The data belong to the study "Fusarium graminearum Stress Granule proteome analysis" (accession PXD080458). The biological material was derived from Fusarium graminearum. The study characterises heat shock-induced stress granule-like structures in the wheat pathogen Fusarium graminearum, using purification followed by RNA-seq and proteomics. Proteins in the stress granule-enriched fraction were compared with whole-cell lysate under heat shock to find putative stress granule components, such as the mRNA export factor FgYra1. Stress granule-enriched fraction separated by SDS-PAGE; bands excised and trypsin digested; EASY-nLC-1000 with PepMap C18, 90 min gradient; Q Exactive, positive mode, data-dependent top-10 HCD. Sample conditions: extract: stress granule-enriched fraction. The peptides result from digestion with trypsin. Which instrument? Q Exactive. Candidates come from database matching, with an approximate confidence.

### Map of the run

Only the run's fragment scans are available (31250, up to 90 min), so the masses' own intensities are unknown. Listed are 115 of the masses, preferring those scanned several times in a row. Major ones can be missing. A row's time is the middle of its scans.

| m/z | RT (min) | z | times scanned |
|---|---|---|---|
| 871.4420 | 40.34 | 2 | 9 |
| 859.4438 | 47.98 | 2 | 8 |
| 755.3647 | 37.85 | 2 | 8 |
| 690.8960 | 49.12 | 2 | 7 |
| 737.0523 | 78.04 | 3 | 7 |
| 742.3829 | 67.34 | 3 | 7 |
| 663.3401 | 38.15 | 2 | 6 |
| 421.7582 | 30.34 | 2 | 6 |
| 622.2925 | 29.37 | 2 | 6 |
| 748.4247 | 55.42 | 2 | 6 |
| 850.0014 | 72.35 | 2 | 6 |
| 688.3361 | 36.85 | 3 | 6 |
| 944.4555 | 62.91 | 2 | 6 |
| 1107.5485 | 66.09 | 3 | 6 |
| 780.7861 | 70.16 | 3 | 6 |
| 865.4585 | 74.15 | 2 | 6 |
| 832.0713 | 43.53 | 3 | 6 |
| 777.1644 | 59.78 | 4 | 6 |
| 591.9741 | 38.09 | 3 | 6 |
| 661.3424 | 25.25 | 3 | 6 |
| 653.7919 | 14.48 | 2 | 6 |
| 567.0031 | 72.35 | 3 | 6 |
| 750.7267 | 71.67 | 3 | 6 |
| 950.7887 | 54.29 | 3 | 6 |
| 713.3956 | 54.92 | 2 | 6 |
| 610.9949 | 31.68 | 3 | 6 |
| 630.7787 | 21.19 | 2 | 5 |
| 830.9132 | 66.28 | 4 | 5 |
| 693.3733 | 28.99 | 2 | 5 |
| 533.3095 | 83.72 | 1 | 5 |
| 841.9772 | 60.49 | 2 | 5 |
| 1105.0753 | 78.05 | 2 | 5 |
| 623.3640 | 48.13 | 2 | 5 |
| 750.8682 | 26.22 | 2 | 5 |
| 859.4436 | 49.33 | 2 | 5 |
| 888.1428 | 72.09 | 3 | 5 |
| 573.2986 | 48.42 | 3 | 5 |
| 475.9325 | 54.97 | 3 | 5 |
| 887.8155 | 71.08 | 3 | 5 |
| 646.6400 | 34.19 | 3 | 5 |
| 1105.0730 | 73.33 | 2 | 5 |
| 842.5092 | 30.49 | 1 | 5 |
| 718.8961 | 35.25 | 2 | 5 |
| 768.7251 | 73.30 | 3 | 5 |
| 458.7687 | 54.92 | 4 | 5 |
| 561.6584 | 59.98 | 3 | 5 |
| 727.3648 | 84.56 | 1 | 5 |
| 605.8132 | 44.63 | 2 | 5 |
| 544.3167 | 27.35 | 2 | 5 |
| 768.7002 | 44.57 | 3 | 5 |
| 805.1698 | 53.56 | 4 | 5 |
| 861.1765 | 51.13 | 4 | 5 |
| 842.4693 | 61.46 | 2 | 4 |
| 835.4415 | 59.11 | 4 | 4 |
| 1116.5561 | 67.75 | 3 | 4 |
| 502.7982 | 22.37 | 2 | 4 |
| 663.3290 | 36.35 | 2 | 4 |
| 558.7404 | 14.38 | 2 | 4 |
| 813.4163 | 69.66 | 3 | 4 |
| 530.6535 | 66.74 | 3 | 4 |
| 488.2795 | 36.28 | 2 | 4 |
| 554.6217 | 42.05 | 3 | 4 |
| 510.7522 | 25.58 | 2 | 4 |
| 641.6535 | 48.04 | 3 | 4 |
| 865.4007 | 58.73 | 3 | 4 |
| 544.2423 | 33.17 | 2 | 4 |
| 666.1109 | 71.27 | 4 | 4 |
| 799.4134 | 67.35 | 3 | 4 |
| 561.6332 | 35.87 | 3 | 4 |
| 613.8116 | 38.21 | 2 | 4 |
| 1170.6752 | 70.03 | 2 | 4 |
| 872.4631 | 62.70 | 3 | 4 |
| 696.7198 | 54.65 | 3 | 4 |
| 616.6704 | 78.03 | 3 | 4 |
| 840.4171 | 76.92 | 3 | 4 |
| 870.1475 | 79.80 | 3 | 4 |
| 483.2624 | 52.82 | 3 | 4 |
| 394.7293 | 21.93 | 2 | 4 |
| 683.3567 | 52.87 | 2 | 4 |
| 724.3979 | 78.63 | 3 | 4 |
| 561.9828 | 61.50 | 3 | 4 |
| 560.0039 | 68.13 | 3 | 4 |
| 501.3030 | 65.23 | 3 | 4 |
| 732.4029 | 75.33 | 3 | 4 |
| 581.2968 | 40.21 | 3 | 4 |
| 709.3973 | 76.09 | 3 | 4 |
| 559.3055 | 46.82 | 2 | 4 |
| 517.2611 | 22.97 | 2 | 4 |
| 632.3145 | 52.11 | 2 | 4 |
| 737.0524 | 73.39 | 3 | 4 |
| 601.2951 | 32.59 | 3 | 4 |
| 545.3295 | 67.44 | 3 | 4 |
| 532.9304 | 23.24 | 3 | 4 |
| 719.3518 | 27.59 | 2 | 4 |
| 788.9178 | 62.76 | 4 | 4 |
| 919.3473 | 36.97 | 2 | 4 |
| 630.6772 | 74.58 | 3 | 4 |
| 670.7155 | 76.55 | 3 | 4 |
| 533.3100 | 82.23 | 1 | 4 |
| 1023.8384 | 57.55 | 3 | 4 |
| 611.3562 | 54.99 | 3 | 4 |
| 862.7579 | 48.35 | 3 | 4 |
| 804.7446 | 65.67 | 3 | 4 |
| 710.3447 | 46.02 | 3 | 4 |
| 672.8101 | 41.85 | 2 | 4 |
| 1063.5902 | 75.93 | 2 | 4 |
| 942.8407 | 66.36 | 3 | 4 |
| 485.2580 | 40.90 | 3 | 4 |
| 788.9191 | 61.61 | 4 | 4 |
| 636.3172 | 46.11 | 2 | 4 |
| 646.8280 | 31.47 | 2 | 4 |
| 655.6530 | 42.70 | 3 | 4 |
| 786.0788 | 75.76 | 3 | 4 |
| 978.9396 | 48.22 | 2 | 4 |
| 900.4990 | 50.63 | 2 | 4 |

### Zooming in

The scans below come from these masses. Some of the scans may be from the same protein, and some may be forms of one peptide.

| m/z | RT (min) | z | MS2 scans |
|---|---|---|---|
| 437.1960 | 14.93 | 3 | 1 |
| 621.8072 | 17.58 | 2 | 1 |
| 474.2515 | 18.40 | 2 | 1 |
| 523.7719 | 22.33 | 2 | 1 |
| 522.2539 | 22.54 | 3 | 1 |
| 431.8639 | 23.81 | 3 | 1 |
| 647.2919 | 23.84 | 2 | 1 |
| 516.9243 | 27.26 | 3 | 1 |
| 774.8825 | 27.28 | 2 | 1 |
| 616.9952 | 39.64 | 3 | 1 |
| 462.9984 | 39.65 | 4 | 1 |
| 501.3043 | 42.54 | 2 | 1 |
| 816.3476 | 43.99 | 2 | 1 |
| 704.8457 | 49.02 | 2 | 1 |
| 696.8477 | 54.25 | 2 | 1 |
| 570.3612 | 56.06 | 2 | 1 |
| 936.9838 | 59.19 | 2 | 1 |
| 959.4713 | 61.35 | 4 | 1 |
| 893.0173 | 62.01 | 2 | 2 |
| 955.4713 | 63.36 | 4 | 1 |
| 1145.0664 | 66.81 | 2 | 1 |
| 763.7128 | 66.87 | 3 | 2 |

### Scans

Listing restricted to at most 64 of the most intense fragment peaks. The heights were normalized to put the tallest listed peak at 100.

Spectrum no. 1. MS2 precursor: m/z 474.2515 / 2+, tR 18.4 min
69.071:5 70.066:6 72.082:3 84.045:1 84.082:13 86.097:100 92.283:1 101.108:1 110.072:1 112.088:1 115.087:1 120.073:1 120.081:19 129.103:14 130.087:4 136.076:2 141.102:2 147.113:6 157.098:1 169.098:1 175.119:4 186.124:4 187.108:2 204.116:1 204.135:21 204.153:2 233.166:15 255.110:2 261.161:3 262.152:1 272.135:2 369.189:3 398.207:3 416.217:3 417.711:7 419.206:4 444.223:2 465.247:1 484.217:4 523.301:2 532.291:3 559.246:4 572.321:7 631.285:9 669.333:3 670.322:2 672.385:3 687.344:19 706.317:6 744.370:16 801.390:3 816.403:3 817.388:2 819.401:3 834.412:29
Identified fragments:
70.066  imm P
84.082  imm K-NH3
86.097  imm L/I
101.108  imm K
112.088  imm R-NH3
120.081  imm F
129.103  y1-H2O
130.087  y1-NH3
147.113  y1
186.124  y2-H2O
187.108  y2-NH3
204.135  y2
233.166  a2
261.161  b2
272.135  internal DR
369.189  internal DRP
398.207  y4-H2O
416.217  y4
417.711  y7++
419.206  internal FDR
465.247  parent-H2O++
484.217  internal DRPD
532.291  b4
572.321  y5
669.333  y6-H2O
670.322  y6-NH3
687.344  y6
744.370  b6
801.390  b7
816.403  y7-H2O
817.388  y7-NH3
834.412  y7
Assignment: IFDRPDGK
Chance of being right: 0.99
Not ruled out: none
Source protein: NAD-dependent epimerase/dehydratase domain-containing protein (FUG_LOCUS257649, A0A2H3FTY9, Gibberella zeae)

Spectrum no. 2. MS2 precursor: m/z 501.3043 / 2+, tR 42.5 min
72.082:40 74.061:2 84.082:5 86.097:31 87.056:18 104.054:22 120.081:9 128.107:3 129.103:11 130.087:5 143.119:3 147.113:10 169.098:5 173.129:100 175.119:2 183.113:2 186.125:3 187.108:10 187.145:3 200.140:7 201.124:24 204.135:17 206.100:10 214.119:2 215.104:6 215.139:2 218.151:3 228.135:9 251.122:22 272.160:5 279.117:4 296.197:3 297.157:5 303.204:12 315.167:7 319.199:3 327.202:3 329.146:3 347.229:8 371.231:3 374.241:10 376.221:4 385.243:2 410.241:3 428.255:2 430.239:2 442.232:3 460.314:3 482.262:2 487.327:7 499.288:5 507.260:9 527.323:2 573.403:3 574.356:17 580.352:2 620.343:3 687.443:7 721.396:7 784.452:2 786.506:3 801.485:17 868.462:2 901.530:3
Identified fragments:
72.082  imm V
84.082  imm K-NH3
86.097  imm L/I
87.056  imm N
129.103  y1-H2O
130.087  y1-NH3
147.113  y1
173.129  a2
183.113  b2-H2O
186.125  y2-H2O
187.108  y2-NH3
200.140  internal LN-CO
201.124  b2
204.135  y2
228.135  internal LN
272.160  internal SIA
297.157  b3-H2O
303.204  y3
315.167  b3
371.231  internal SIAV
374.241  y4
385.243  internal LSIA
410.241  b4-H2O
428.255  b4
487.327  y5
574.356  y6
687.443  y7
784.452  y8-NH3
801.485  y8
Assignment: SLNLSIAVGK
Chance of being right: 0.99
Not ruled out: none
Source protein: NAD-dependent epimerase/dehydratase domain-containing protein (FUG_LOCUS257649, A0A2H3FTY9, Gibberella zeae)
Another precursor seems to contribute: MFTIMGTAK (2+), giving y2 218.151, b2 279.117, y3 319.199, y4 376.221, y5 507.260, y6 620.343, y7 721.396, y8 868.462

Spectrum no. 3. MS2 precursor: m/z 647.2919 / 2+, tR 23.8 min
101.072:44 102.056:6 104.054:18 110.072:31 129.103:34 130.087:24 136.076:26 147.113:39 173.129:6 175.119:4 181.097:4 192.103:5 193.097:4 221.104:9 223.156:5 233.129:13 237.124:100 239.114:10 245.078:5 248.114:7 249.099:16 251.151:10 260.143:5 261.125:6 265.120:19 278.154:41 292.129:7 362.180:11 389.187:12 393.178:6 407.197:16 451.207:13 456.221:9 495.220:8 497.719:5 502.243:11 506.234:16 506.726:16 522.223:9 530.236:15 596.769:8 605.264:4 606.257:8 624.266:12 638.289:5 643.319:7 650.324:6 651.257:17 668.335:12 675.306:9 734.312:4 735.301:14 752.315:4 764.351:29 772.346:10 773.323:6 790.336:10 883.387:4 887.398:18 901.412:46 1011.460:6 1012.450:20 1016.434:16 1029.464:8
Identified fragments:
101.072  imm Q
102.056  imm E
104.054  imm M
110.072  imm H
129.103  y1-H2O
130.087  y1-NH3
136.076  imm Y
147.113  y1
223.156  internal HL-CO
237.124  a2
245.078  internal ED
251.151  internal HL
260.143  y2-H2O
261.125  y2-NH3
265.120  b2
278.154  y2
292.129  internal YQ
389.187  y3-H2O
393.178  b3
407.197  y3
451.207  y7++
495.220  internal HLED
502.243  a4
506.234  y8-H2O++
506.726  y8-NH3++
522.223  y4
530.236  b4
596.769  y9++
638.289  parent-H2O++
643.319  b5
764.351  y6
887.398  b7
901.412  y7
1011.460  y8-H2O
1012.450  y8-NH3
1016.434  b8
1029.464  y8
Assignment: TYQHLEDEMK
Chance of being right: 0.99
Not ruled out: none
Source protein: NAD-dependent epimerase/dehydratase domain-containing protein (FUG_LOCUS257649, A0A2H3FTY9, Gibberella zeae)

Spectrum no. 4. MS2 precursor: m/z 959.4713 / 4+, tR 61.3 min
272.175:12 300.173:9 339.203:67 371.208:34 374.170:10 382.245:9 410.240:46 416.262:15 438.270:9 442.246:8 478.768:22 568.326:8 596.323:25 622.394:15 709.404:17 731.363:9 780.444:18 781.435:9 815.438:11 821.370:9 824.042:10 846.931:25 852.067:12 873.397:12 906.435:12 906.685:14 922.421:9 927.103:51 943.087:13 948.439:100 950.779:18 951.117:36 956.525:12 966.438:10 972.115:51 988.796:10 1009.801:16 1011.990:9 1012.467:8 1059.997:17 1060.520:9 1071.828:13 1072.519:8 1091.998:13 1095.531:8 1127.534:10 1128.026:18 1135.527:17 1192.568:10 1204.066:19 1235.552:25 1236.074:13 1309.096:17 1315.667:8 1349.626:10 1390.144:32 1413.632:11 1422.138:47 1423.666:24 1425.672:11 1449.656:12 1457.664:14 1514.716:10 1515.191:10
Identified fragments:
339.203  internal LPQ
371.208  internal LAW
374.170  internal PEF
410.240  internal PQLA
416.262  y4
438.270  b4
442.246  internal AWLA
478.768  y9++
596.323  internal PQLAW
622.394  b6
709.404  internal PQLAWL
780.444  y7-H2O
781.435  y7-NH3
824.042  y22+++
846.931  y15++
906.435  y32++++
906.685  y32++++ isotope
948.439  y25+++
956.525  y9
972.115  y26+++
1009.801  y27+++
1011.990  y18++
1071.828  y28+++
1091.998  y19++
1127.534  y20++
1128.026  y20++ isotope
1235.552  y22++
1309.096  y23++
1390.144  y25-CH4SO++
1413.632  y25-NH3++
1422.138  y25++
1457.664  y26++
Assignment: VLPQLAWLAPEFSEAC[+57.0215]SQDKFM[+15.9949]QADASRPEGLAR
Chance of being right: 0.90
Not ruled out: none
Source protein: NAD-dependent epimerase/dehydratase domain-containing protein (FUG_LOCUS257649, A0A2H3FTY9, Gibberella zeae)

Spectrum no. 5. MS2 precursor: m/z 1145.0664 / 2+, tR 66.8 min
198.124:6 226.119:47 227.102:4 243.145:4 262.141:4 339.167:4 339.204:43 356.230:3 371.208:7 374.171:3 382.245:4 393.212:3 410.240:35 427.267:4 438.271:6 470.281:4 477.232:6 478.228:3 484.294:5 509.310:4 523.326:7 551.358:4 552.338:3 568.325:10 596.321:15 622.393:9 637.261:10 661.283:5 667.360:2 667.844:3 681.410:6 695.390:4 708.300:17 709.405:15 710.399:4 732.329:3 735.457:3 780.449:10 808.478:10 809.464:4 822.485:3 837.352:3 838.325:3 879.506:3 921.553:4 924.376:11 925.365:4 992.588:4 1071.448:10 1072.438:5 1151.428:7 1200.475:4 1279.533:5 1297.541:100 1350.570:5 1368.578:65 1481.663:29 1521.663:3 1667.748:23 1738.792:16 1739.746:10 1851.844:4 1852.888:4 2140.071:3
Identified fragments:
198.124  internal PQ-CO
226.119  internal PQ
227.102  internal PE
262.141  y2
339.204  internal LPQ
371.208  internal LAW
374.171  internal PEF
410.240  internal PQLA
438.271  b4
477.232  y4
484.294  internal LAWL
551.358  b5
596.321  internal PQLAW
622.393  b6
637.261  y5
661.283  internal PEFSEA
708.300  y6
709.405  internal PQLAWL
732.329  y13-H2O++
808.478  b7
837.352  y7
921.553  b8
924.376  y8
992.588  b9
1071.448  y9
1200.475  y10
1279.533  y11-H2O
1297.541  y11
1350.570  y12-H2O
1368.578  y12
1481.663  y13
1667.748  y14
1738.792  y15
1851.844  y16
Assignment: VLPQLAWLAPEFSEAC[+57.0215]SQDK
Chance of being right: 0.99
Not ruled out: none
Source protein: NAD-dependent epimerase/dehydratase domain-containing protein (FUG_LOCUS257649, A0A2H3FTY9, Gibberella zeae)

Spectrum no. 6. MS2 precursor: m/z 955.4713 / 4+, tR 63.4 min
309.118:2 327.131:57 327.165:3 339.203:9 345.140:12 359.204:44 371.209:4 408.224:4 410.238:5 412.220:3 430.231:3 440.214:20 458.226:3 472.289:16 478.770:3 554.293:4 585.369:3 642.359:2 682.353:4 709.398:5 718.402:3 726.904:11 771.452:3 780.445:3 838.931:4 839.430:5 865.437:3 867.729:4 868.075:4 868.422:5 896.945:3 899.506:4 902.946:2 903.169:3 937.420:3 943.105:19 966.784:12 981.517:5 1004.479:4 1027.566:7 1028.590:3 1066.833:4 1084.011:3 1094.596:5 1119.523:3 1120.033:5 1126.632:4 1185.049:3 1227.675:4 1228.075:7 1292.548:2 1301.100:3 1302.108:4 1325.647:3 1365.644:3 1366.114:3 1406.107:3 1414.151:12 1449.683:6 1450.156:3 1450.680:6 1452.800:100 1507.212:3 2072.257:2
Relative to scan 4, the neutral mass is about 16.00 Da lighter. The peaks in common include scan 4's y9++. Shifted by that mass, divided by the ion's charge: scan 4's y15++ to 838.931, y19++ to 1084.011, y20++ to 1119.523, y23++ to 1301.100, y25++ to 1414.151.
Identified fragments:
339.203  internal LPQ
345.140  internal ADAS
371.209  internal LAW
478.770  y9++
642.359  y6
780.445  y7-H2O
838.931  y15++
839.430  y15++ isotope
867.729  y23+++
943.105  y25+++
966.784  y26+++
1004.479  y27+++
1084.011  y19++
1119.523  y20++
1120.033  y20++ isotope
1301.100  y23++
1414.151  y25++
1449.683  y26++
1452.800  b13
Assignment: VLPQLAWLAPEFSEAC[+57.0215]SQDKFMQADASRPEGLAR
Chance of being right: 0.90
Not ruled out: none
Source protein: NAD-dependent epimerase/dehydratase domain-containing protein (FUG_LOCUS257649, A0A2H3FTY9, Gibberella zeae)

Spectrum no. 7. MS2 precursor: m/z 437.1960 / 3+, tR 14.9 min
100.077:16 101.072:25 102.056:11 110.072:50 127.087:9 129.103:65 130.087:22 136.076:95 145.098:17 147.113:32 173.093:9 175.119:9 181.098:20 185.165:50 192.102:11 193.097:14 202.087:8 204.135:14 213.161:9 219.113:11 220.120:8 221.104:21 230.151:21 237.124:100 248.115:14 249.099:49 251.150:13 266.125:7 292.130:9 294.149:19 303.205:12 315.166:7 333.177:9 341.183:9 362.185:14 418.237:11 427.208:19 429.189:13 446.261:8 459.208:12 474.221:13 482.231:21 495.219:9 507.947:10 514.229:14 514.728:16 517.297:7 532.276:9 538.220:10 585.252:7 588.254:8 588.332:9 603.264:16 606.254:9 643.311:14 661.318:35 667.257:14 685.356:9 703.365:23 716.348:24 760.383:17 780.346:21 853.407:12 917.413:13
Against scan 3, this peptide measures about 16.00 Da heavier. Shared peaks include scan 3's b5 and y1. Moved by the same mass, divided by the ion's charge: that scan's y2 to 294.149, y4 to 538.220, y6 to 780.346, y7 to 917.413, y7++ to 459.208.
Identified fragments:
101.072  imm Q
102.056  imm E
110.072  imm H
129.103  y1-H2O
130.087  y1-NH3
136.076  imm Y
147.113  y1
230.151  y2-CH4SO
237.124  a2
294.149  y2
427.208  y7-CH4SO++
429.189  internal YQH
459.208  y7++
474.221  y4-CH4SO
495.219  internal HLED
514.229  y8-H2O++
514.728  y8-NH3++
538.220  y4
603.264  y5-CH4SO
643.311  b5
667.257  y5
716.348  y6-CH4SO
780.346  y6
853.407  y7-CH4SO
917.413  y7
Assignment: TYQHLEDEM[+15.9949]K
Chance of being right: 0.99
Not ruled out: none
Source protein: NAD-dependent epimerase/dehydratase domain-containing protein (FUG_LOCUS257649, A0A2H3FTY9, Gibberella zeae)
Another precursor seems to contribute: LVENDGVK (2+), giving b2 213.161, y3 303.205, y5 532.276, y6 661.318, y7 760.383

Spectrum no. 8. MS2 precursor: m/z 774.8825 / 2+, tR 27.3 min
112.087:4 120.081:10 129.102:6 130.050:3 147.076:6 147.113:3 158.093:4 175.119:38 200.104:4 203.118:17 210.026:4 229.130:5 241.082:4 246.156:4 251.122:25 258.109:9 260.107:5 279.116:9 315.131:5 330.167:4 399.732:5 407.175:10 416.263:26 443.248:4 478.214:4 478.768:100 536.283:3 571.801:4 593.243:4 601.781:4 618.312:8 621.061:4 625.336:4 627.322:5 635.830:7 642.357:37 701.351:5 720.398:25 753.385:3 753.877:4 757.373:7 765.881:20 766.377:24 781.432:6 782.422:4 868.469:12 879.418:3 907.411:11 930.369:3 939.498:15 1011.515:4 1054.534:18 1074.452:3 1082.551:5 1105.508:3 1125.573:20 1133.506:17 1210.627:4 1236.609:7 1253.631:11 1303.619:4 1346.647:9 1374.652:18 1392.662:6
Identified fragments:
112.087  imm R-NH3
120.081  imm F
158.093  y1-NH3
175.119  y1
200.104  internal QA
229.130  y2-NH3
246.156  y2
251.122  a2
258.109  internal ADA
260.107  internal MQ
279.116  b2
315.131  internal QAD
399.732  y7++
407.175  b3
416.263  y4
443.248  y8++
478.214  b4
478.768  y9++
536.283  y10++
571.801  y11++
593.243  b5
625.336  y6-NH3
627.322  y12-NH3++
635.830  y12++
642.357  y6
701.351  y13++
765.881  parent-H2O++
766.377  parent-NH3++
781.432  y7-NH3
868.469  y8-NH3
879.418  a8
907.411  b8
939.498  y9-NH3
1054.534  y10-NH3
1105.508  a10
1125.573  y11-NH3
1133.506  b10
1253.631  y12-NH3
1303.619  b12
1346.647  a13
1374.652  b13
Assignment: FMQADASRPEGLAR
Chance of being right: 0.99
Not ruled out: none
Source protein: NAD-dependent epimerase/dehydratase domain-containing protein (FUG_LOCUS257649, A0A2H3FTY9, Gibberella zeae)

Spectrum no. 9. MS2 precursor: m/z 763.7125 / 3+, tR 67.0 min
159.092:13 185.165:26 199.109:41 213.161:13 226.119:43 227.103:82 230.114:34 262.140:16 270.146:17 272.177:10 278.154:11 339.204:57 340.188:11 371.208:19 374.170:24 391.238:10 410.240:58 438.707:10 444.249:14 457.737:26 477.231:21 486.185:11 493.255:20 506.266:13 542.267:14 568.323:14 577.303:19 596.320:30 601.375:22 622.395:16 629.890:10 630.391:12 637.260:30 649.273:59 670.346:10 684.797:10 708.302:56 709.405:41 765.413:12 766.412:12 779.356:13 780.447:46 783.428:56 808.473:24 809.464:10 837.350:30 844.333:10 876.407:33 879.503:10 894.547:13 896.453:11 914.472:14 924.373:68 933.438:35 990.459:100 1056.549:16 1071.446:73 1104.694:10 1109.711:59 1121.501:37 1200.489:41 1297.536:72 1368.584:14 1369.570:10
The same neutral mass as scan 5, in a different charge state and at about the same time. Shared peaks include scan 5's y5, y6, y7, y8, y9, y10, y11 and y12.
Identified fragments:
159.092  imm W
185.165  a2
199.109  internal PE-CO
213.161  b2
226.119  internal PQ
227.103  internal PE
230.114  y4-H2O++
262.140  y2
339.204  internal LPQ
371.208  internal LAW
374.170  internal PEF
410.240  internal PQLA
477.231  y4
596.320  internal PQLAW
622.395  b6
637.260  y5
649.273  y11++
684.797  y12++
708.302  y6
709.405  internal PQLAWL
808.473  b7
837.350  y7
924.373  y8
990.459  y17++
1071.446  y9
1200.489  y10
1297.536  y11
1368.584  y12
Assignment: VLPQLAWLAPEFSEAC[+57.0215]SQDK
Chance of being right: 0.99
Not ruled out: none
Source protein: NAD-dependent epimerase/dehydratase domain-containing protein (FUG_LOCUS257649, A0A2H3FTY9, Gibberella zeae)

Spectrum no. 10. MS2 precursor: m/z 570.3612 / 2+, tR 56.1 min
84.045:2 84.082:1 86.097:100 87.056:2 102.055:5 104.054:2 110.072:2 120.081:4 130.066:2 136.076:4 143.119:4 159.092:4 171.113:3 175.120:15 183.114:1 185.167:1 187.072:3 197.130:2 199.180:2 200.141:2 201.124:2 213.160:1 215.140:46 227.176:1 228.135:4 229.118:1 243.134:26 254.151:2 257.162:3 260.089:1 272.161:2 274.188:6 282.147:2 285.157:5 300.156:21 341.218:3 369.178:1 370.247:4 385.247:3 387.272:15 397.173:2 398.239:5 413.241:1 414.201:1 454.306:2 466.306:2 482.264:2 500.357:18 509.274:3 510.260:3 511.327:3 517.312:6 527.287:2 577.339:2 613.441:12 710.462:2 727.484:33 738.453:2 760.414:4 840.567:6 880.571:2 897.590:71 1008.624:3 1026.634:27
Identified fragments:
84.045  imm E-H2O
86.097  imm L/I
87.056  imm N
102.055  imm E
143.119  internal GL-CO
171.113  internal GL
175.120  y1
185.167  internal IV-CO
187.072  internal EG
199.180  internal LI-CO
200.141  internal LN-CO
213.160  internal IV
215.140  a2
227.176  internal LI
228.135  internal LN
243.134  b2
257.162  y2-NH3
272.161  a3
274.188  y2
282.147  b3-H2O
285.157  internal GLN
300.156  b3
341.218  internal LNL
370.247  y3-NH3
385.247  a4
387.272  y3
398.239  internal GLNL
413.241  b4
414.201  internal EGLN
454.306  internal LNLI
500.357  y4
509.274  b5-H2O
510.260  b5-NH3
527.287  b5
613.441  y5
710.462  y6-NH3
727.484  y6
840.567  y7
880.571  y8-NH3
897.590  y8
1008.624  y9-H2O
1026.634  y9
Assignment: IEGLNLIIVR
Chance of being right: 0.99
Not ruled out: none
Source protein: NAD-dependent epimerase/dehydratase domain-containing protein (FUG_LOCUS257649, A0A2H3FTY9, Gibberella zeae)

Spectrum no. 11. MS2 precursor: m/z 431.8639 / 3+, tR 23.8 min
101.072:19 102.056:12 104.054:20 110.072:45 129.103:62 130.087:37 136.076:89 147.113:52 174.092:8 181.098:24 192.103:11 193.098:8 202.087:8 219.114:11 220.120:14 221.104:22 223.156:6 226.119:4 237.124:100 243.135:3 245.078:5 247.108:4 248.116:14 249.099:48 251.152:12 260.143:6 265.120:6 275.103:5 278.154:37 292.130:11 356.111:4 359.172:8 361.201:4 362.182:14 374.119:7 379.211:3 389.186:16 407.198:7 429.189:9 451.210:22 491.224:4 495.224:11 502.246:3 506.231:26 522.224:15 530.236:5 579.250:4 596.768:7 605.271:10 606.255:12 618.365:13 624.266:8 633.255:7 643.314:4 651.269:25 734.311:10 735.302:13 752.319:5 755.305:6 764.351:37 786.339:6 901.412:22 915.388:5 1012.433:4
Same neutral mass as scan 3, at another charge and at about the same time. Recurring here: scan 3's y1, y2, y3, y4, y6, y7, y7++ and y9++.
Identified fragments:
101.072  imm Q
102.056  imm E
104.054  imm M
110.072  imm H
129.103  y1-H2O
130.087  y1-NH3
136.076  imm Y
147.113  y1
223.156  internal HL-CO
237.124  a2
243.135  internal LE
245.078  internal ED
247.108  b2-H2O
251.152  internal HL
260.143  y2-H2O
265.120  b2
278.154  y2
292.130  internal YQ
356.111  internal EDE-H2O
374.119  internal EDE
379.211  internal QHL
389.186  y3-H2O
407.198  y3
429.189  internal YQH
451.210  y7++
495.224  internal HLED
502.246  a4
506.231  y8-H2O++
522.224  y4
530.236  b4
596.768  y9++
633.255  y5-H2O
651.269  y5
764.351  y6
901.412  y7
Assignment: TYQHLEDEMK
Chance of being right: 0.99
Not ruled out: none
Source protein: NAD-dependent epimerase/dehydratase domain-containing protein (FUG_LOCUS257649, A0A2H3FTY9, Gibberella zeae)

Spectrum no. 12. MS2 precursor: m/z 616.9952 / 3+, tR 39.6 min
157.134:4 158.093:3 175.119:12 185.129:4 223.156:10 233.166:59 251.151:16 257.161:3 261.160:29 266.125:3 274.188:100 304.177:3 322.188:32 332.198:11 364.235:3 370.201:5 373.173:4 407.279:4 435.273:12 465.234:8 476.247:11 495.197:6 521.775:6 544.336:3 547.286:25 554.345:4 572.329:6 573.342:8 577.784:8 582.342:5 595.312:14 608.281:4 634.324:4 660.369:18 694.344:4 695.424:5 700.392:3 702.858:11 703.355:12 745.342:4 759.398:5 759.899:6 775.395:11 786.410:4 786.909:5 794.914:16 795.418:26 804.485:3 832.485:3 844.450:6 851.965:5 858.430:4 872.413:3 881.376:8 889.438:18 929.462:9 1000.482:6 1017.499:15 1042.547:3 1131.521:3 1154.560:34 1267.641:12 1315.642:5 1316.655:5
Identified fragments:
157.134  internal LA-CO
158.093  y1-NH3
175.119  y1
185.129  internal LA
223.156  internal LH-CO
233.166  a2
251.151  internal LH
257.161  y2-NH3
261.160  b2
266.125  internal HQ
274.188  y2
322.188  internal ALH
332.198  b3
364.235  internal LHI
373.173  internal ASDV
435.273  internal LALH
476.247  y4
495.197  internal HQND
547.286  y5
554.345  a5
577.784  y10++
582.342  b5
595.312  b10++
634.324  y11++
660.369  y6
694.344  y12-NH3++
695.424  b6
702.858  y12++
703.355  y12++ isotope
759.398  y13++
759.899  y13++ isotope
775.395  y7
794.914  y14++
795.418  y14++ isotope
804.485  a7
832.485  b7
872.413  y8-NH3
889.438  y8
1017.499  y9
1154.560  y10
1267.641  y11
Assignment: FLALHIHQNDLASDVR
Chance of being right: 0.99
Not ruled out: none
Source protein: NAD-dependent epimerase/dehydratase domain-containing protein (FUG_LOCUS257649, A0A2H3FTY9, Gibberella zeae)

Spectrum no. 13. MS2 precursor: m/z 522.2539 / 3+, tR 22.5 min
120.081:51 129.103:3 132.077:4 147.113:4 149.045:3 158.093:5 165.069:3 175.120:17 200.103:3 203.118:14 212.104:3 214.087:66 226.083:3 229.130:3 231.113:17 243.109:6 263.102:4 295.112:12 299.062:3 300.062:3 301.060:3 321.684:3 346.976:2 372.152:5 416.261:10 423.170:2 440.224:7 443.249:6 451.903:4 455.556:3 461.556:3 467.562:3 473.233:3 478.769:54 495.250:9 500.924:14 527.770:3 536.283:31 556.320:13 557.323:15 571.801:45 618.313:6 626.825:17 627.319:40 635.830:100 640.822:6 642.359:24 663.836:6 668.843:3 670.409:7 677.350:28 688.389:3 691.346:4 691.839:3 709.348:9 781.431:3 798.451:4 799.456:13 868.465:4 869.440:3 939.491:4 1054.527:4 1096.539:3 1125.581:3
Against scan 8, this peptide measures about 15.99 Da heavier. The peaks in common include scan 8's y1, y4, y6, y8++, y9++, y10++, y11++ and y12++. Shifted by that mass, divided by the ion's charge: that scan's b2 to 295.112, b3 to 423.170, y13++ to 709.348.
Identified fragments:
120.081  imm F
158.093  y1-NH3
175.120  y1
200.103  internal QA
229.130  y2-NH3
231.113  b2-CH4SO
295.112  b2
321.684  y6++
416.261  y4
423.170  b3
440.224  internal RPEG
443.249  y8++
473.233  y13+++
478.769  y9++
500.924  parent-CH4SO+++
527.770  y10-NH3++
536.283  y10++
571.801  y11++
626.825  y12-H2O++
627.319  y12-NH3++
635.830  y12++
642.359  y6
677.350  y13-CH4SO++
709.348  y13++
781.431  y7-NH3
868.465  y8-NH3
1054.527  y10-NH3
Assignment: FM[+15.9949]QADASRPEGLAR
Chance of being right: 0.99
Not ruled out: none
Source protein: NAD-dependent epimerase/dehydratase domain-containing protein (FUG_LOCUS257649, A0A2H3FTY9, Gibberella zeae)

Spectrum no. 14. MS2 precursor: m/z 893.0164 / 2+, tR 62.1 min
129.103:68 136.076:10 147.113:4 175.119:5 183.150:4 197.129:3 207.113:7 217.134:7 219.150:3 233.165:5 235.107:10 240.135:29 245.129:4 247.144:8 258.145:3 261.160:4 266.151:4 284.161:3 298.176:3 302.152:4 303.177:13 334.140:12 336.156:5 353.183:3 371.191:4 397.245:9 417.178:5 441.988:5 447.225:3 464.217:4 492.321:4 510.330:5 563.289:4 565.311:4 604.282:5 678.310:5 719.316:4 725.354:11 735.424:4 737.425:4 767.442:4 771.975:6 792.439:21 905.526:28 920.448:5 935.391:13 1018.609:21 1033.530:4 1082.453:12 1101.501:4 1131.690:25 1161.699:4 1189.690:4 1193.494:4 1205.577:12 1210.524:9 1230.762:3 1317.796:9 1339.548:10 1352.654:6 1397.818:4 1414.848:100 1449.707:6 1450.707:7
Identified fragments:
136.076  imm Y
175.119  y1
240.135  internal EK-H2O
258.145  internal EK
266.151  internal PSV-H2O
284.161  internal PSV
353.183  b3-H2O
371.191  b3
397.245  internal PSVL
510.330  internal PSVLI
565.311  y5
735.424  y7
771.975  y15++
792.439  y8
905.526  y9
1018.609  y10
1131.690  y11
1230.762  y12
1317.796  y13
1397.818  y14-NH3
1414.848  y14
Assignment: [+42.0106]-AEKPSVLIIGGLGYIGR
Chance of being right: 0.99
Not ruled out: none
Source protein: NAD-dependent epimerase/dehydratase domain-containing protein (FUG_LOCUS257649, A0A2H3FTY9, Gibberella zeae)

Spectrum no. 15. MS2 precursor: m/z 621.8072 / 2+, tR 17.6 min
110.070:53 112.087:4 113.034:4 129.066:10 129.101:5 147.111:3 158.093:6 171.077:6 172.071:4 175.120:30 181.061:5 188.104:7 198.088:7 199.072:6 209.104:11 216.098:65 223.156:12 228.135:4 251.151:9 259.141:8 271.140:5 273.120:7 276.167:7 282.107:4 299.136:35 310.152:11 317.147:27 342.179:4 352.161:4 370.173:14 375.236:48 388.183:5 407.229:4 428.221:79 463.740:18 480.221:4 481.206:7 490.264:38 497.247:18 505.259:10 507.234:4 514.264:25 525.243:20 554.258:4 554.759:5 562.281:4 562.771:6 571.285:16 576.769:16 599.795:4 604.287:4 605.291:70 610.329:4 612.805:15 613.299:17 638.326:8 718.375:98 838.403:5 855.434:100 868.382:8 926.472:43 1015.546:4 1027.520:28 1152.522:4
Identified fragments:
110.070  imm H
112.087  imm R-NH3
158.093  y1-NH3
175.120  y1
188.104  a2
198.088  b2-H2O
199.072  b2-NH3
209.104  internal AH
216.098  b2
223.156  internal HI-CO
251.151  internal HI
259.141  y2-NH3
276.167  y2
299.136  b3-H2O
310.152  internal TAH
317.147  b3
370.173  b4-H2O
375.236  y3
388.183  b4
428.221  y7++
463.740  y8++
481.206  internal HIDD
490.264  y4
497.247  a5
505.259  y9-H2O++
507.234  b5-H2O
514.264  y9++
525.243  b5
562.281  y10-H2O++
562.771  y10-NH3++
571.285  y10++
605.291  y5
610.329  a6
612.805  parent-H2O++
613.299  parent-NH3++
638.326  b6
718.375  y6
838.403  y7-NH3
855.434  y7
868.382  b8
926.472  y8
1027.520  y9
Assignment: TNTAHIDDVTR
Chance of being right: 0.99
Not ruled out: none
Source protein: NAD-dependent epimerase/dehydratase domain-containing protein (FUG_LOCUS257649, A0A2H3FTY9, Gibberella zeae)

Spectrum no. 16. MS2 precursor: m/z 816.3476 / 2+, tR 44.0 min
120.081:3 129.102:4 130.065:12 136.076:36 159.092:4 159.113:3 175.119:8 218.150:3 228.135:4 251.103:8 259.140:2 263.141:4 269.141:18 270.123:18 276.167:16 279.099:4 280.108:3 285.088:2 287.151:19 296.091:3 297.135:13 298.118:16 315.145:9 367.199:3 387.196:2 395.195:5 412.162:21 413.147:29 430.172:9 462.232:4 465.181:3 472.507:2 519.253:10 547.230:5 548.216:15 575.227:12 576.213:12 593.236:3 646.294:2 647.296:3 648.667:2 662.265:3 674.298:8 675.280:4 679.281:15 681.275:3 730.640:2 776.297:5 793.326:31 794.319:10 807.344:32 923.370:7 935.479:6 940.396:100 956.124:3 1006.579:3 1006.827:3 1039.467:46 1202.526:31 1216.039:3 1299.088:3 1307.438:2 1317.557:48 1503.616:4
Identified fragments:
120.081  imm F
136.076  imm Y
159.092  imm W
175.119  y1
251.103  internal DY-CO
259.140  y2-NH3
263.141  internal YV
276.167  y2
279.099  internal DY
287.151  a2
297.135  b2-H2O
298.118  b2-NH3
315.145  b2
387.196  y3-H2O
412.162  b3-H2O
413.147  b3-NH3
430.172  b3
462.232  y4
465.181  internal WDY
519.253  y5
575.227  b4-H2O
576.213  b4-NH3
593.236  b4
674.298  b5-H2O
675.280  b5-NH3
679.281  y6
776.297  y7-NH3
793.326  y7
807.344  parent-H2O++
923.370  y8-NH3
940.396  y8
1039.467  y9
1202.526  y10
1317.557  y11
Assignment: QWDYVFNC[+57.0215]GGETR
Chance of being right: 0.99
Not ruled out: none
Source protein: NAD-dependent epimerase/dehydratase domain-containing protein (FUG_LOCUS257649, A0A2H3FTY9, Gibberella zeae)

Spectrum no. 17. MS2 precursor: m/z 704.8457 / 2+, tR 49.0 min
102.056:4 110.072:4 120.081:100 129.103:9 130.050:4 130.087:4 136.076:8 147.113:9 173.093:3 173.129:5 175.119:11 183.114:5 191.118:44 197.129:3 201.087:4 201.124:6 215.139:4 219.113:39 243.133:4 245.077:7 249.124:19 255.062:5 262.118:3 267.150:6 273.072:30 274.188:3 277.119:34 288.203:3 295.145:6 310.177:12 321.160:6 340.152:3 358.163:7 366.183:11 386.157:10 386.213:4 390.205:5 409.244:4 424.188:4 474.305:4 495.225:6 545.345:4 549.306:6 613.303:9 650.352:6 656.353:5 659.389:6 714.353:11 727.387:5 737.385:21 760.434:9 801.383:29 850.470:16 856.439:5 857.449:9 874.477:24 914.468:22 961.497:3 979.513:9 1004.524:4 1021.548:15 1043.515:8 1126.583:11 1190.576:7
Identified fragments:
102.056  imm E
120.081  imm F
129.103  y1-H2O
130.087  y1-NH3
136.076  imm Y
147.113  y1
173.129  internal LS-CO
183.114  internal LS-H2O
191.118  a2
201.124  internal LS
215.139  internal EL-CO
219.113  b2
243.133  internal EL
249.124  internal FE-CO
267.150  internal FF-CO
277.119  internal FE
295.145  internal FF
310.177  y2
366.183  b3
390.205  internal FEL
409.244  y3
424.188  internal FFE
495.225  b4
549.306  y5-CH4SO
613.303  y5
650.352  y6-CH4SO
714.353  y6
737.385  y7-CH4SO
801.383  y7
850.470  y8-CH4SO
914.468  y8
979.513  y9-CH4SO
1043.515  y9
1126.583  y10-CH4SO
1190.576  y10
Assignment: AFFELSTGM[+15.9949]VYK
Chance of being right: 0.99
Not ruled out: none
Source protein: NAD-dependent epimerase/dehydratase domain-containing protein (FUG_LOCUS257649, A0A2H3FTY9, Gibberella zeae)

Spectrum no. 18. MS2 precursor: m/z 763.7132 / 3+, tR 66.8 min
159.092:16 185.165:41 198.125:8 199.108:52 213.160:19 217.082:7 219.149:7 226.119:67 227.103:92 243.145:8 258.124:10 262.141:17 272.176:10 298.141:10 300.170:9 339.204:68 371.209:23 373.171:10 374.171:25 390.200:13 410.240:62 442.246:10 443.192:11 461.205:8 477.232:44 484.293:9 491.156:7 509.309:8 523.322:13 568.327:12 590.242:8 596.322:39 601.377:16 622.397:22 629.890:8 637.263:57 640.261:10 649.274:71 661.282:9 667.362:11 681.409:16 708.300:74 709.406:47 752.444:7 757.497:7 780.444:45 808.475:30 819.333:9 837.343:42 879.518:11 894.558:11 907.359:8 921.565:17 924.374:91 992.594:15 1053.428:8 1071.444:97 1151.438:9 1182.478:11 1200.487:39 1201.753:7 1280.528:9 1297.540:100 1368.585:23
The same neutral mass as scan 5, at another charge and at about the same time. The peaks in common include that scan's y5, y6, y7, y8, y9, y10, y11 and y12.
Identified fragments:
159.092  imm W
185.165  a2
198.125  internal PQ-CO
199.108  internal PE-CO
213.160  b2
217.082  internal SE
226.119  internal PQ
227.103  internal PE
258.124  internal AW
262.141  y2
272.176  internal WL-CO
298.141  internal APE
300.170  internal WL
339.204  internal LPQ
371.209  internal LAW
373.171  y3-NH3
374.171  internal PEF
390.200  y3
410.240  internal PQLA
442.246  internal AWLA
461.205  internal PEFS
477.232  y4
484.293  internal LAWL
491.156  internal C[+57.0215]SQD
596.322  internal PQLAW
622.397  b6
637.263  y5
649.274  y11++
661.282  internal PEFSEA
708.300  y6
709.406  internal PQLAWL
808.475  b7
819.333  y7-H2O
837.343  y7
921.565  b8
924.374  y8
992.594  b9
1053.428  y9-H2O
1071.444  y9
1182.478  y10-H2O
1200.487  y10
1297.540  y11
1368.585  y12
Assignment: VLPQLAWLAPEFSEAC[+57.0215]SQDK
Chance of being right: 0.99
Not ruled out: none
Source protein: NAD-dependent epimerase/dehydratase domain-containing protein (FUG_LOCUS257649, A0A2H3FTY9, Gibberella zeae)

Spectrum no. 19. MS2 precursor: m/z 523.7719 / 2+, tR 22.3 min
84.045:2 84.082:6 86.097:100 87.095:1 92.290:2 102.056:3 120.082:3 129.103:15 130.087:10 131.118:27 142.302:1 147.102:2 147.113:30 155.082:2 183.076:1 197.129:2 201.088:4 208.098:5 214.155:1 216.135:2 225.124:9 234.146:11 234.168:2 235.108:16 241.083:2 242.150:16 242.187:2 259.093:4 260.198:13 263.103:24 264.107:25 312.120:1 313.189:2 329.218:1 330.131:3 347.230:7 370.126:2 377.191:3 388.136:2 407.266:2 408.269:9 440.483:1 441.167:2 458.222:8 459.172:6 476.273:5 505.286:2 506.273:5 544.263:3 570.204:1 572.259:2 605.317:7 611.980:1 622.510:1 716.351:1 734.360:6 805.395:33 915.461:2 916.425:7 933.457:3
Identified fragments:
84.045  imm E-H2O
84.082  imm K-NH3
86.097  imm L/I
102.056  imm E
129.103  y1-H2O
130.087  y1-NH3
147.113  y1
183.076  internal AE-H2O
201.088  internal AE
214.155  a2
216.135  y2-H2O
225.124  b2-NH3
234.146  y2
241.083  internal EE-H2O
242.150  b2
259.093  internal EE
312.120  internal AEE-H2O
313.189  b3
329.218  y3-H2O
330.131  internal AEE
347.230  y3
370.126  internal EEE-H2O
388.136  internal EEE
458.222  y8-H2O++
459.172  internal AEEE
476.273  y4
605.317  y5
716.351  y6-H2O
734.360  y6
805.395  y7
916.425  y8-NH3
933.457  y8
Assignment: LQAEEELSK
Chance of being right: 0.99
Not ruled out: none
Source protein: NAD-dependent epimerase/dehydratase domain-containing protein (FUG_LOCUS257649, A0A2H3FTY9, Gibberella zeae)

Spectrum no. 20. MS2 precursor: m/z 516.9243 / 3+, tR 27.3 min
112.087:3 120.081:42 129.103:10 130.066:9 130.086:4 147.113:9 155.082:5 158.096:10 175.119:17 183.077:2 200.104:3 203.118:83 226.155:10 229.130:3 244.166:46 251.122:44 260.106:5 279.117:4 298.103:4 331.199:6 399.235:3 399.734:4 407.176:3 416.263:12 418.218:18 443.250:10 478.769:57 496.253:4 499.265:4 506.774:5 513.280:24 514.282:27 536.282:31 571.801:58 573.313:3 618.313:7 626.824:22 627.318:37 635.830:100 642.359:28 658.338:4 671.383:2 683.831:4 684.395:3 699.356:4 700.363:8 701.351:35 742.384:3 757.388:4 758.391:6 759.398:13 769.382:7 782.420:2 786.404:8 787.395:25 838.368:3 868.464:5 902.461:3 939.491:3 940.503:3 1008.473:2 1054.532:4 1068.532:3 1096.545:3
Same neutral mass as scan 8, at another charge and at about the same time. Shared peaks include that scan's y6, y7++, y8++, y9++, y10++, y11++, y12++ and y13++.
Identified fragments:
112.087  imm R-NH3
120.081  imm F
175.119  y1
200.104  internal QA
229.130  y2-NH3
251.122  a2
260.106  internal MQ
279.117  b2
399.235  y4-NH3
399.734  y7++
407.176  b3
416.263  y4
443.250  y8++
478.769  y9++
536.282  y10++
571.801  y11++
626.824  y12-H2O++
627.318  y12-NH3++
635.830  y12++
642.359  y6
701.351  y13++
868.464  y8-NH3
1054.532  y10-NH3
Assignment: FMQADASRPEGLAR
Chance of being right: 0.99
Not ruled out: none
Source protein: NAD-dependent epimerase/dehydratase domain-containing protein (FUG_LOCUS257649, A0A2H3FTY9, Gibberella zeae)

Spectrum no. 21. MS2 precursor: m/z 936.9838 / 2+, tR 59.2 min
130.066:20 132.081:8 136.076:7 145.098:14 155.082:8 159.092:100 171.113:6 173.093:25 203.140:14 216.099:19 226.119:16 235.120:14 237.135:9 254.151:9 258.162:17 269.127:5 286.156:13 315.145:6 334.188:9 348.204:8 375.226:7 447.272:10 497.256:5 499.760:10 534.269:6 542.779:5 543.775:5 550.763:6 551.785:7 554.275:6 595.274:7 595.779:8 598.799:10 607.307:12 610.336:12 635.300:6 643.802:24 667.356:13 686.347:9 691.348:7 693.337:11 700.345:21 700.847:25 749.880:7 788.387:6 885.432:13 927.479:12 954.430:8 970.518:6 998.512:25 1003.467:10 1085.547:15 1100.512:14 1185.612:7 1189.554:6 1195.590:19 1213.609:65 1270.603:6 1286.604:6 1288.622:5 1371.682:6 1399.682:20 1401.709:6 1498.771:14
Identified fragments:
136.076  imm Y
145.098  internal AT-CO
155.082  internal GP
159.092  imm W
171.113  internal VA
173.093  internal AT
203.140  y2
216.099  internal SQ
235.120  internal PH
237.135  internal HV
258.162  internal WV-CO
286.156  internal WV
315.145  internal QW
334.188  internal PHV
348.204  b3
375.226  y4
447.272  b4
497.256  internal PHVY
499.760  b9++
534.269  b10-H2O++
554.275  internal PHVYG
598.799  b11-NH3++
607.307  b11++
610.336  b5
667.356  b6
691.348  b12-H2O++
700.345  b12++
700.847  b12++ isotope
749.880  b13++
927.479  b8
970.518  a9
998.512  b9
1085.547  b10
1185.612  a11
1195.590  b11-H2O
1213.609  b11
1371.682  a12
1399.682  b12
Assignment: LPHVYGPYASQWVATAL
Chance of being right: 0.99
Not ruled out: none
Source protein: NAD-dependent epimerase/dehydratase domain-containing protein (FUG_LOCUS257649, A0A2H3FTY9, Gibberella zeae)

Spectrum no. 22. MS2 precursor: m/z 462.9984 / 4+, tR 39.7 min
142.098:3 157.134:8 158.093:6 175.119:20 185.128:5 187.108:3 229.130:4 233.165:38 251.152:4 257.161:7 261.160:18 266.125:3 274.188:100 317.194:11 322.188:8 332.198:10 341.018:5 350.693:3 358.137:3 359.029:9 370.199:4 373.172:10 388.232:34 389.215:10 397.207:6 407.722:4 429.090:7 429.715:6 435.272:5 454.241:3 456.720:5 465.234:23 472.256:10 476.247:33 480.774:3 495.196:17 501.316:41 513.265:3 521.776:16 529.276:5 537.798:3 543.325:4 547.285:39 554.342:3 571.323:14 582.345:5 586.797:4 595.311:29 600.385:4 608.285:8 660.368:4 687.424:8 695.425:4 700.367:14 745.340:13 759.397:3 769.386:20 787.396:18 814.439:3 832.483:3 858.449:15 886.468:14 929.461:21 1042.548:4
Same neutral mass as scan 12, at another charge and at about the same time. Shared peaks include that scan's b7, b10++, y1, y2, y4, y5, y6 and y13++.
Identified fragments:
157.134  internal LA-CO
158.093  y1-NH3
175.119  y1
185.128  internal LA
233.165  a2
251.152  internal LH
257.161  y2-NH3
261.160  b2
266.125  internal HQ
274.188  y2
322.188  internal ALH
332.198  b3
358.137  internal QND
373.172  internal ASDV
389.215  y3
397.207  b10+++
435.272  internal LALH
476.247  y4
480.774  b8++
495.196  internal HQND
529.276  y5-H2O
537.798  b9++
547.285  y5
582.345  b5
586.797  b10-NH3++
595.311  b10++
660.368  y6
695.425  b6
759.397  y13++
832.483  b7
Assignment: FLALHIHQNDLASDVR
Chance of being right: 0.99
Not ruled out: none
Source protein: NAD-dependent epimerase/dehydratase domain-containing protein (FUG_LOCUS257649, A0A2H3FTY9, Gibberella zeae)
Another precursor seems to contribute: RVESVESVLAAAR (3+), giving y3 317.194, y4 388.232, b4 472.256, y5 501.316, b5 571.323, y6 600.385, b6 700.367, b7 787.396, b8 886.468

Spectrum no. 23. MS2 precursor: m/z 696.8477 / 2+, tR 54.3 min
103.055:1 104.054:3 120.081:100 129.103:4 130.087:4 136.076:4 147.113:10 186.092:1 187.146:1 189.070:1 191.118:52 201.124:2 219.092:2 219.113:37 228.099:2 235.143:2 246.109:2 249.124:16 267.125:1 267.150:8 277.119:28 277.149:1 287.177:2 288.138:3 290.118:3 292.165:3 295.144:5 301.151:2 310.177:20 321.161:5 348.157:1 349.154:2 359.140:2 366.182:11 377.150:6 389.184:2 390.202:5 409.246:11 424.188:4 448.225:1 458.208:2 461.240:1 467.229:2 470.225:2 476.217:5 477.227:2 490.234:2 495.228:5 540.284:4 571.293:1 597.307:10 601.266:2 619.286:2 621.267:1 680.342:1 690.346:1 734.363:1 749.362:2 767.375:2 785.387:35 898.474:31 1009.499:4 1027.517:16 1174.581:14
Compared with scan 17, this peptide measures about 16.00 Da lighter. The peaks in common include scan 17's b2, b3, b4, y1, y2 and y3. Moved by the same mass: that scan's y5 to 597.307, y7 to 785.387, y8 to 898.474, y9 to 1027.517, y10 to 1174.581.
Identified fragments:
104.054  imm M
120.081  imm F
129.103  y1-H2O
130.087  y1-NH3
136.076  imm Y
147.113  y1
189.070  internal GM
191.118  a2
201.124  internal LS
219.113  b2
228.099  internal STG-H2O
246.109  internal STG
249.124  internal FE-CO
267.150  internal FF-CO
277.119  internal FE
288.138  internal GMV
290.118  internal TGM
292.165  y2-H2O
295.144  internal FF
310.177  y2
366.182  b3
377.150  internal STGM
389.184  internal TGMV
390.202  internal FEL
409.246  y3
424.188  internal FFE
467.229  a4
495.228  b4
540.284  y4
597.307  y5
680.342  y6-H2O
767.375  y7-H2O
785.387  y7
898.474  y8
1009.499  y9-H2O
1027.517  y9
1174.581  y10
Assignment: AFFELSTGMVYK
Chance of being right: 0.99
Not ruled out: none
Source protein: NAD-dependent epimerase/dehydratase domain-containing protein (FUG_LOCUS257649, A0A2H3FTY9, Gibberella zeae)

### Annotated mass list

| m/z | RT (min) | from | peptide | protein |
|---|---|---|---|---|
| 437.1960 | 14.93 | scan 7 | TYQHLEDEM[+15.9949]K | NAD-dependent epimerase/dehydratase domain-containing protein (A0A2H3FTY9) |
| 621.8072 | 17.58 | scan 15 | TNTAHIDDVTR | NAD-dependent epimerase/dehydratase domain-containing protein (A0A2H3FTY9) |
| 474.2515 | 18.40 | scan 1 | IFDRPDGK | NAD-dependent epimerase/dehydratase domain-containing protein (A0A2H3FTY9) |
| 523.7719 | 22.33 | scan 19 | LQAEEELSK | NAD-dependent epimerase/dehydratase domain-containing protein (A0A2H3FTY9) |
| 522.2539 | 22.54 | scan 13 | FM[+15.9949]QADASRPEGLAR | NAD-dependent epimerase/dehydratase domain-containing protein (A0A2H3FTY9) |
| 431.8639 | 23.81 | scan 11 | TYQHLEDEMK | NAD-dependent epimerase/dehydratase domain-containing protein (A0A2H3FTY9) |
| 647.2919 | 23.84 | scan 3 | TYQHLEDEMK | NAD-dependent epimerase/dehydratase domain-containing protein (A0A2H3FTY9) |
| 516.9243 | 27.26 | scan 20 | FMQADASRPEGLAR | NAD-dependent epimerase/dehydratase domain-containing protein (A0A2H3FTY9) |
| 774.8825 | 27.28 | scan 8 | FMQADASRPEGLAR | NAD-dependent epimerase/dehydratase domain-containing protein (A0A2H3FTY9) |
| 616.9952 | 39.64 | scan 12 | FLALHIHQNDLASDVR | NAD-dependent epimerase/dehydratase domain-containing protein (A0A2H3FTY9) |
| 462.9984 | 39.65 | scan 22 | FLALHIHQNDLASDVR | NAD-dependent epimerase/dehydratase domain-containing protein (A0A2H3FTY9) |
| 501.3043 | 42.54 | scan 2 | SLNLSIAVGK | NAD-dependent epimerase/dehydratase domain-containing protein (A0A2H3FTY9) |
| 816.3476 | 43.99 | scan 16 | QWDYVFNC[+57.0215]GGETR | NAD-dependent epimerase/dehydratase domain-containing protein (A0A2H3FTY9) |
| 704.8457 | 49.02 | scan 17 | AFFELSTGM[+15.9949]VYK | NAD-dependent epimerase/dehydratase domain-containing protein (A0A2H3FTY9) |
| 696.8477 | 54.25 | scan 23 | AFFELSTGMVYK | NAD-dependent epimerase/dehydratase domain-containing protein (A0A2H3FTY9) |
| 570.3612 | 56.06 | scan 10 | IEGLNLIIVR | NAD-dependent epimerase/dehydratase domain-containing protein (A0A2H3FTY9) |
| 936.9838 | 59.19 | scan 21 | LPHVYGPYASQWVATAL | NAD-dependent epimerase/dehydratase domain-containing protein (A0A2H3FTY9) |
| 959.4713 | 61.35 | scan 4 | VLPQLAWLAPEFSEAC[+57.0215]SQDKFM[+15.9949]QADASRPEGLAR | NAD-dependent epimerase/dehydratase domain-containing protein (A0A2H3FTY9) |
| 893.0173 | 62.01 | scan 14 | [+42.0106]-AEKPSVLIIGGLGYIGR | NAD-dependent epimerase/dehydratase domain-containing protein (A0A2H3FTY9) |
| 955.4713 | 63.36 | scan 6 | VLPQLAWLAPEFSEAC[+57.0215]SQDKFMQADASRPEGLAR | NAD-dependent epimerase/dehydratase domain-containing protein (A0A2H3FTY9) |
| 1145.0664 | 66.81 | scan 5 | VLPQLAWLAPEFSEAC[+57.0215]SQDK | NAD-dependent epimerase/dehydratase domain-containing protein (A0A2H3FTY9) |
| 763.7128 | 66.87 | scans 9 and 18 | VLPQLAWLAPEFSEAC[+57.0215]SQDK | NAD-dependent epimerase/dehydratase domain-containing protein (A0A2H3FTY9) |

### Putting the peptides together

- Scans 1, 2, 3, 4, 5, 6, 7, 8, 9, 10, 11, 12, 13, 14, 15, 16, 17, 18, 19, 20, 21, 22 and 23: 14 peptides of NAD-dependent epimerase/dehydratase domain-containing protein (FUG_LOCUS257649, A0A2H3FTY9, Gibberella zeae). These scans cover residues 2-34, 39-93, 105-114, 123-134, 157-192, 197-206 and 215-225 of its 375 residues.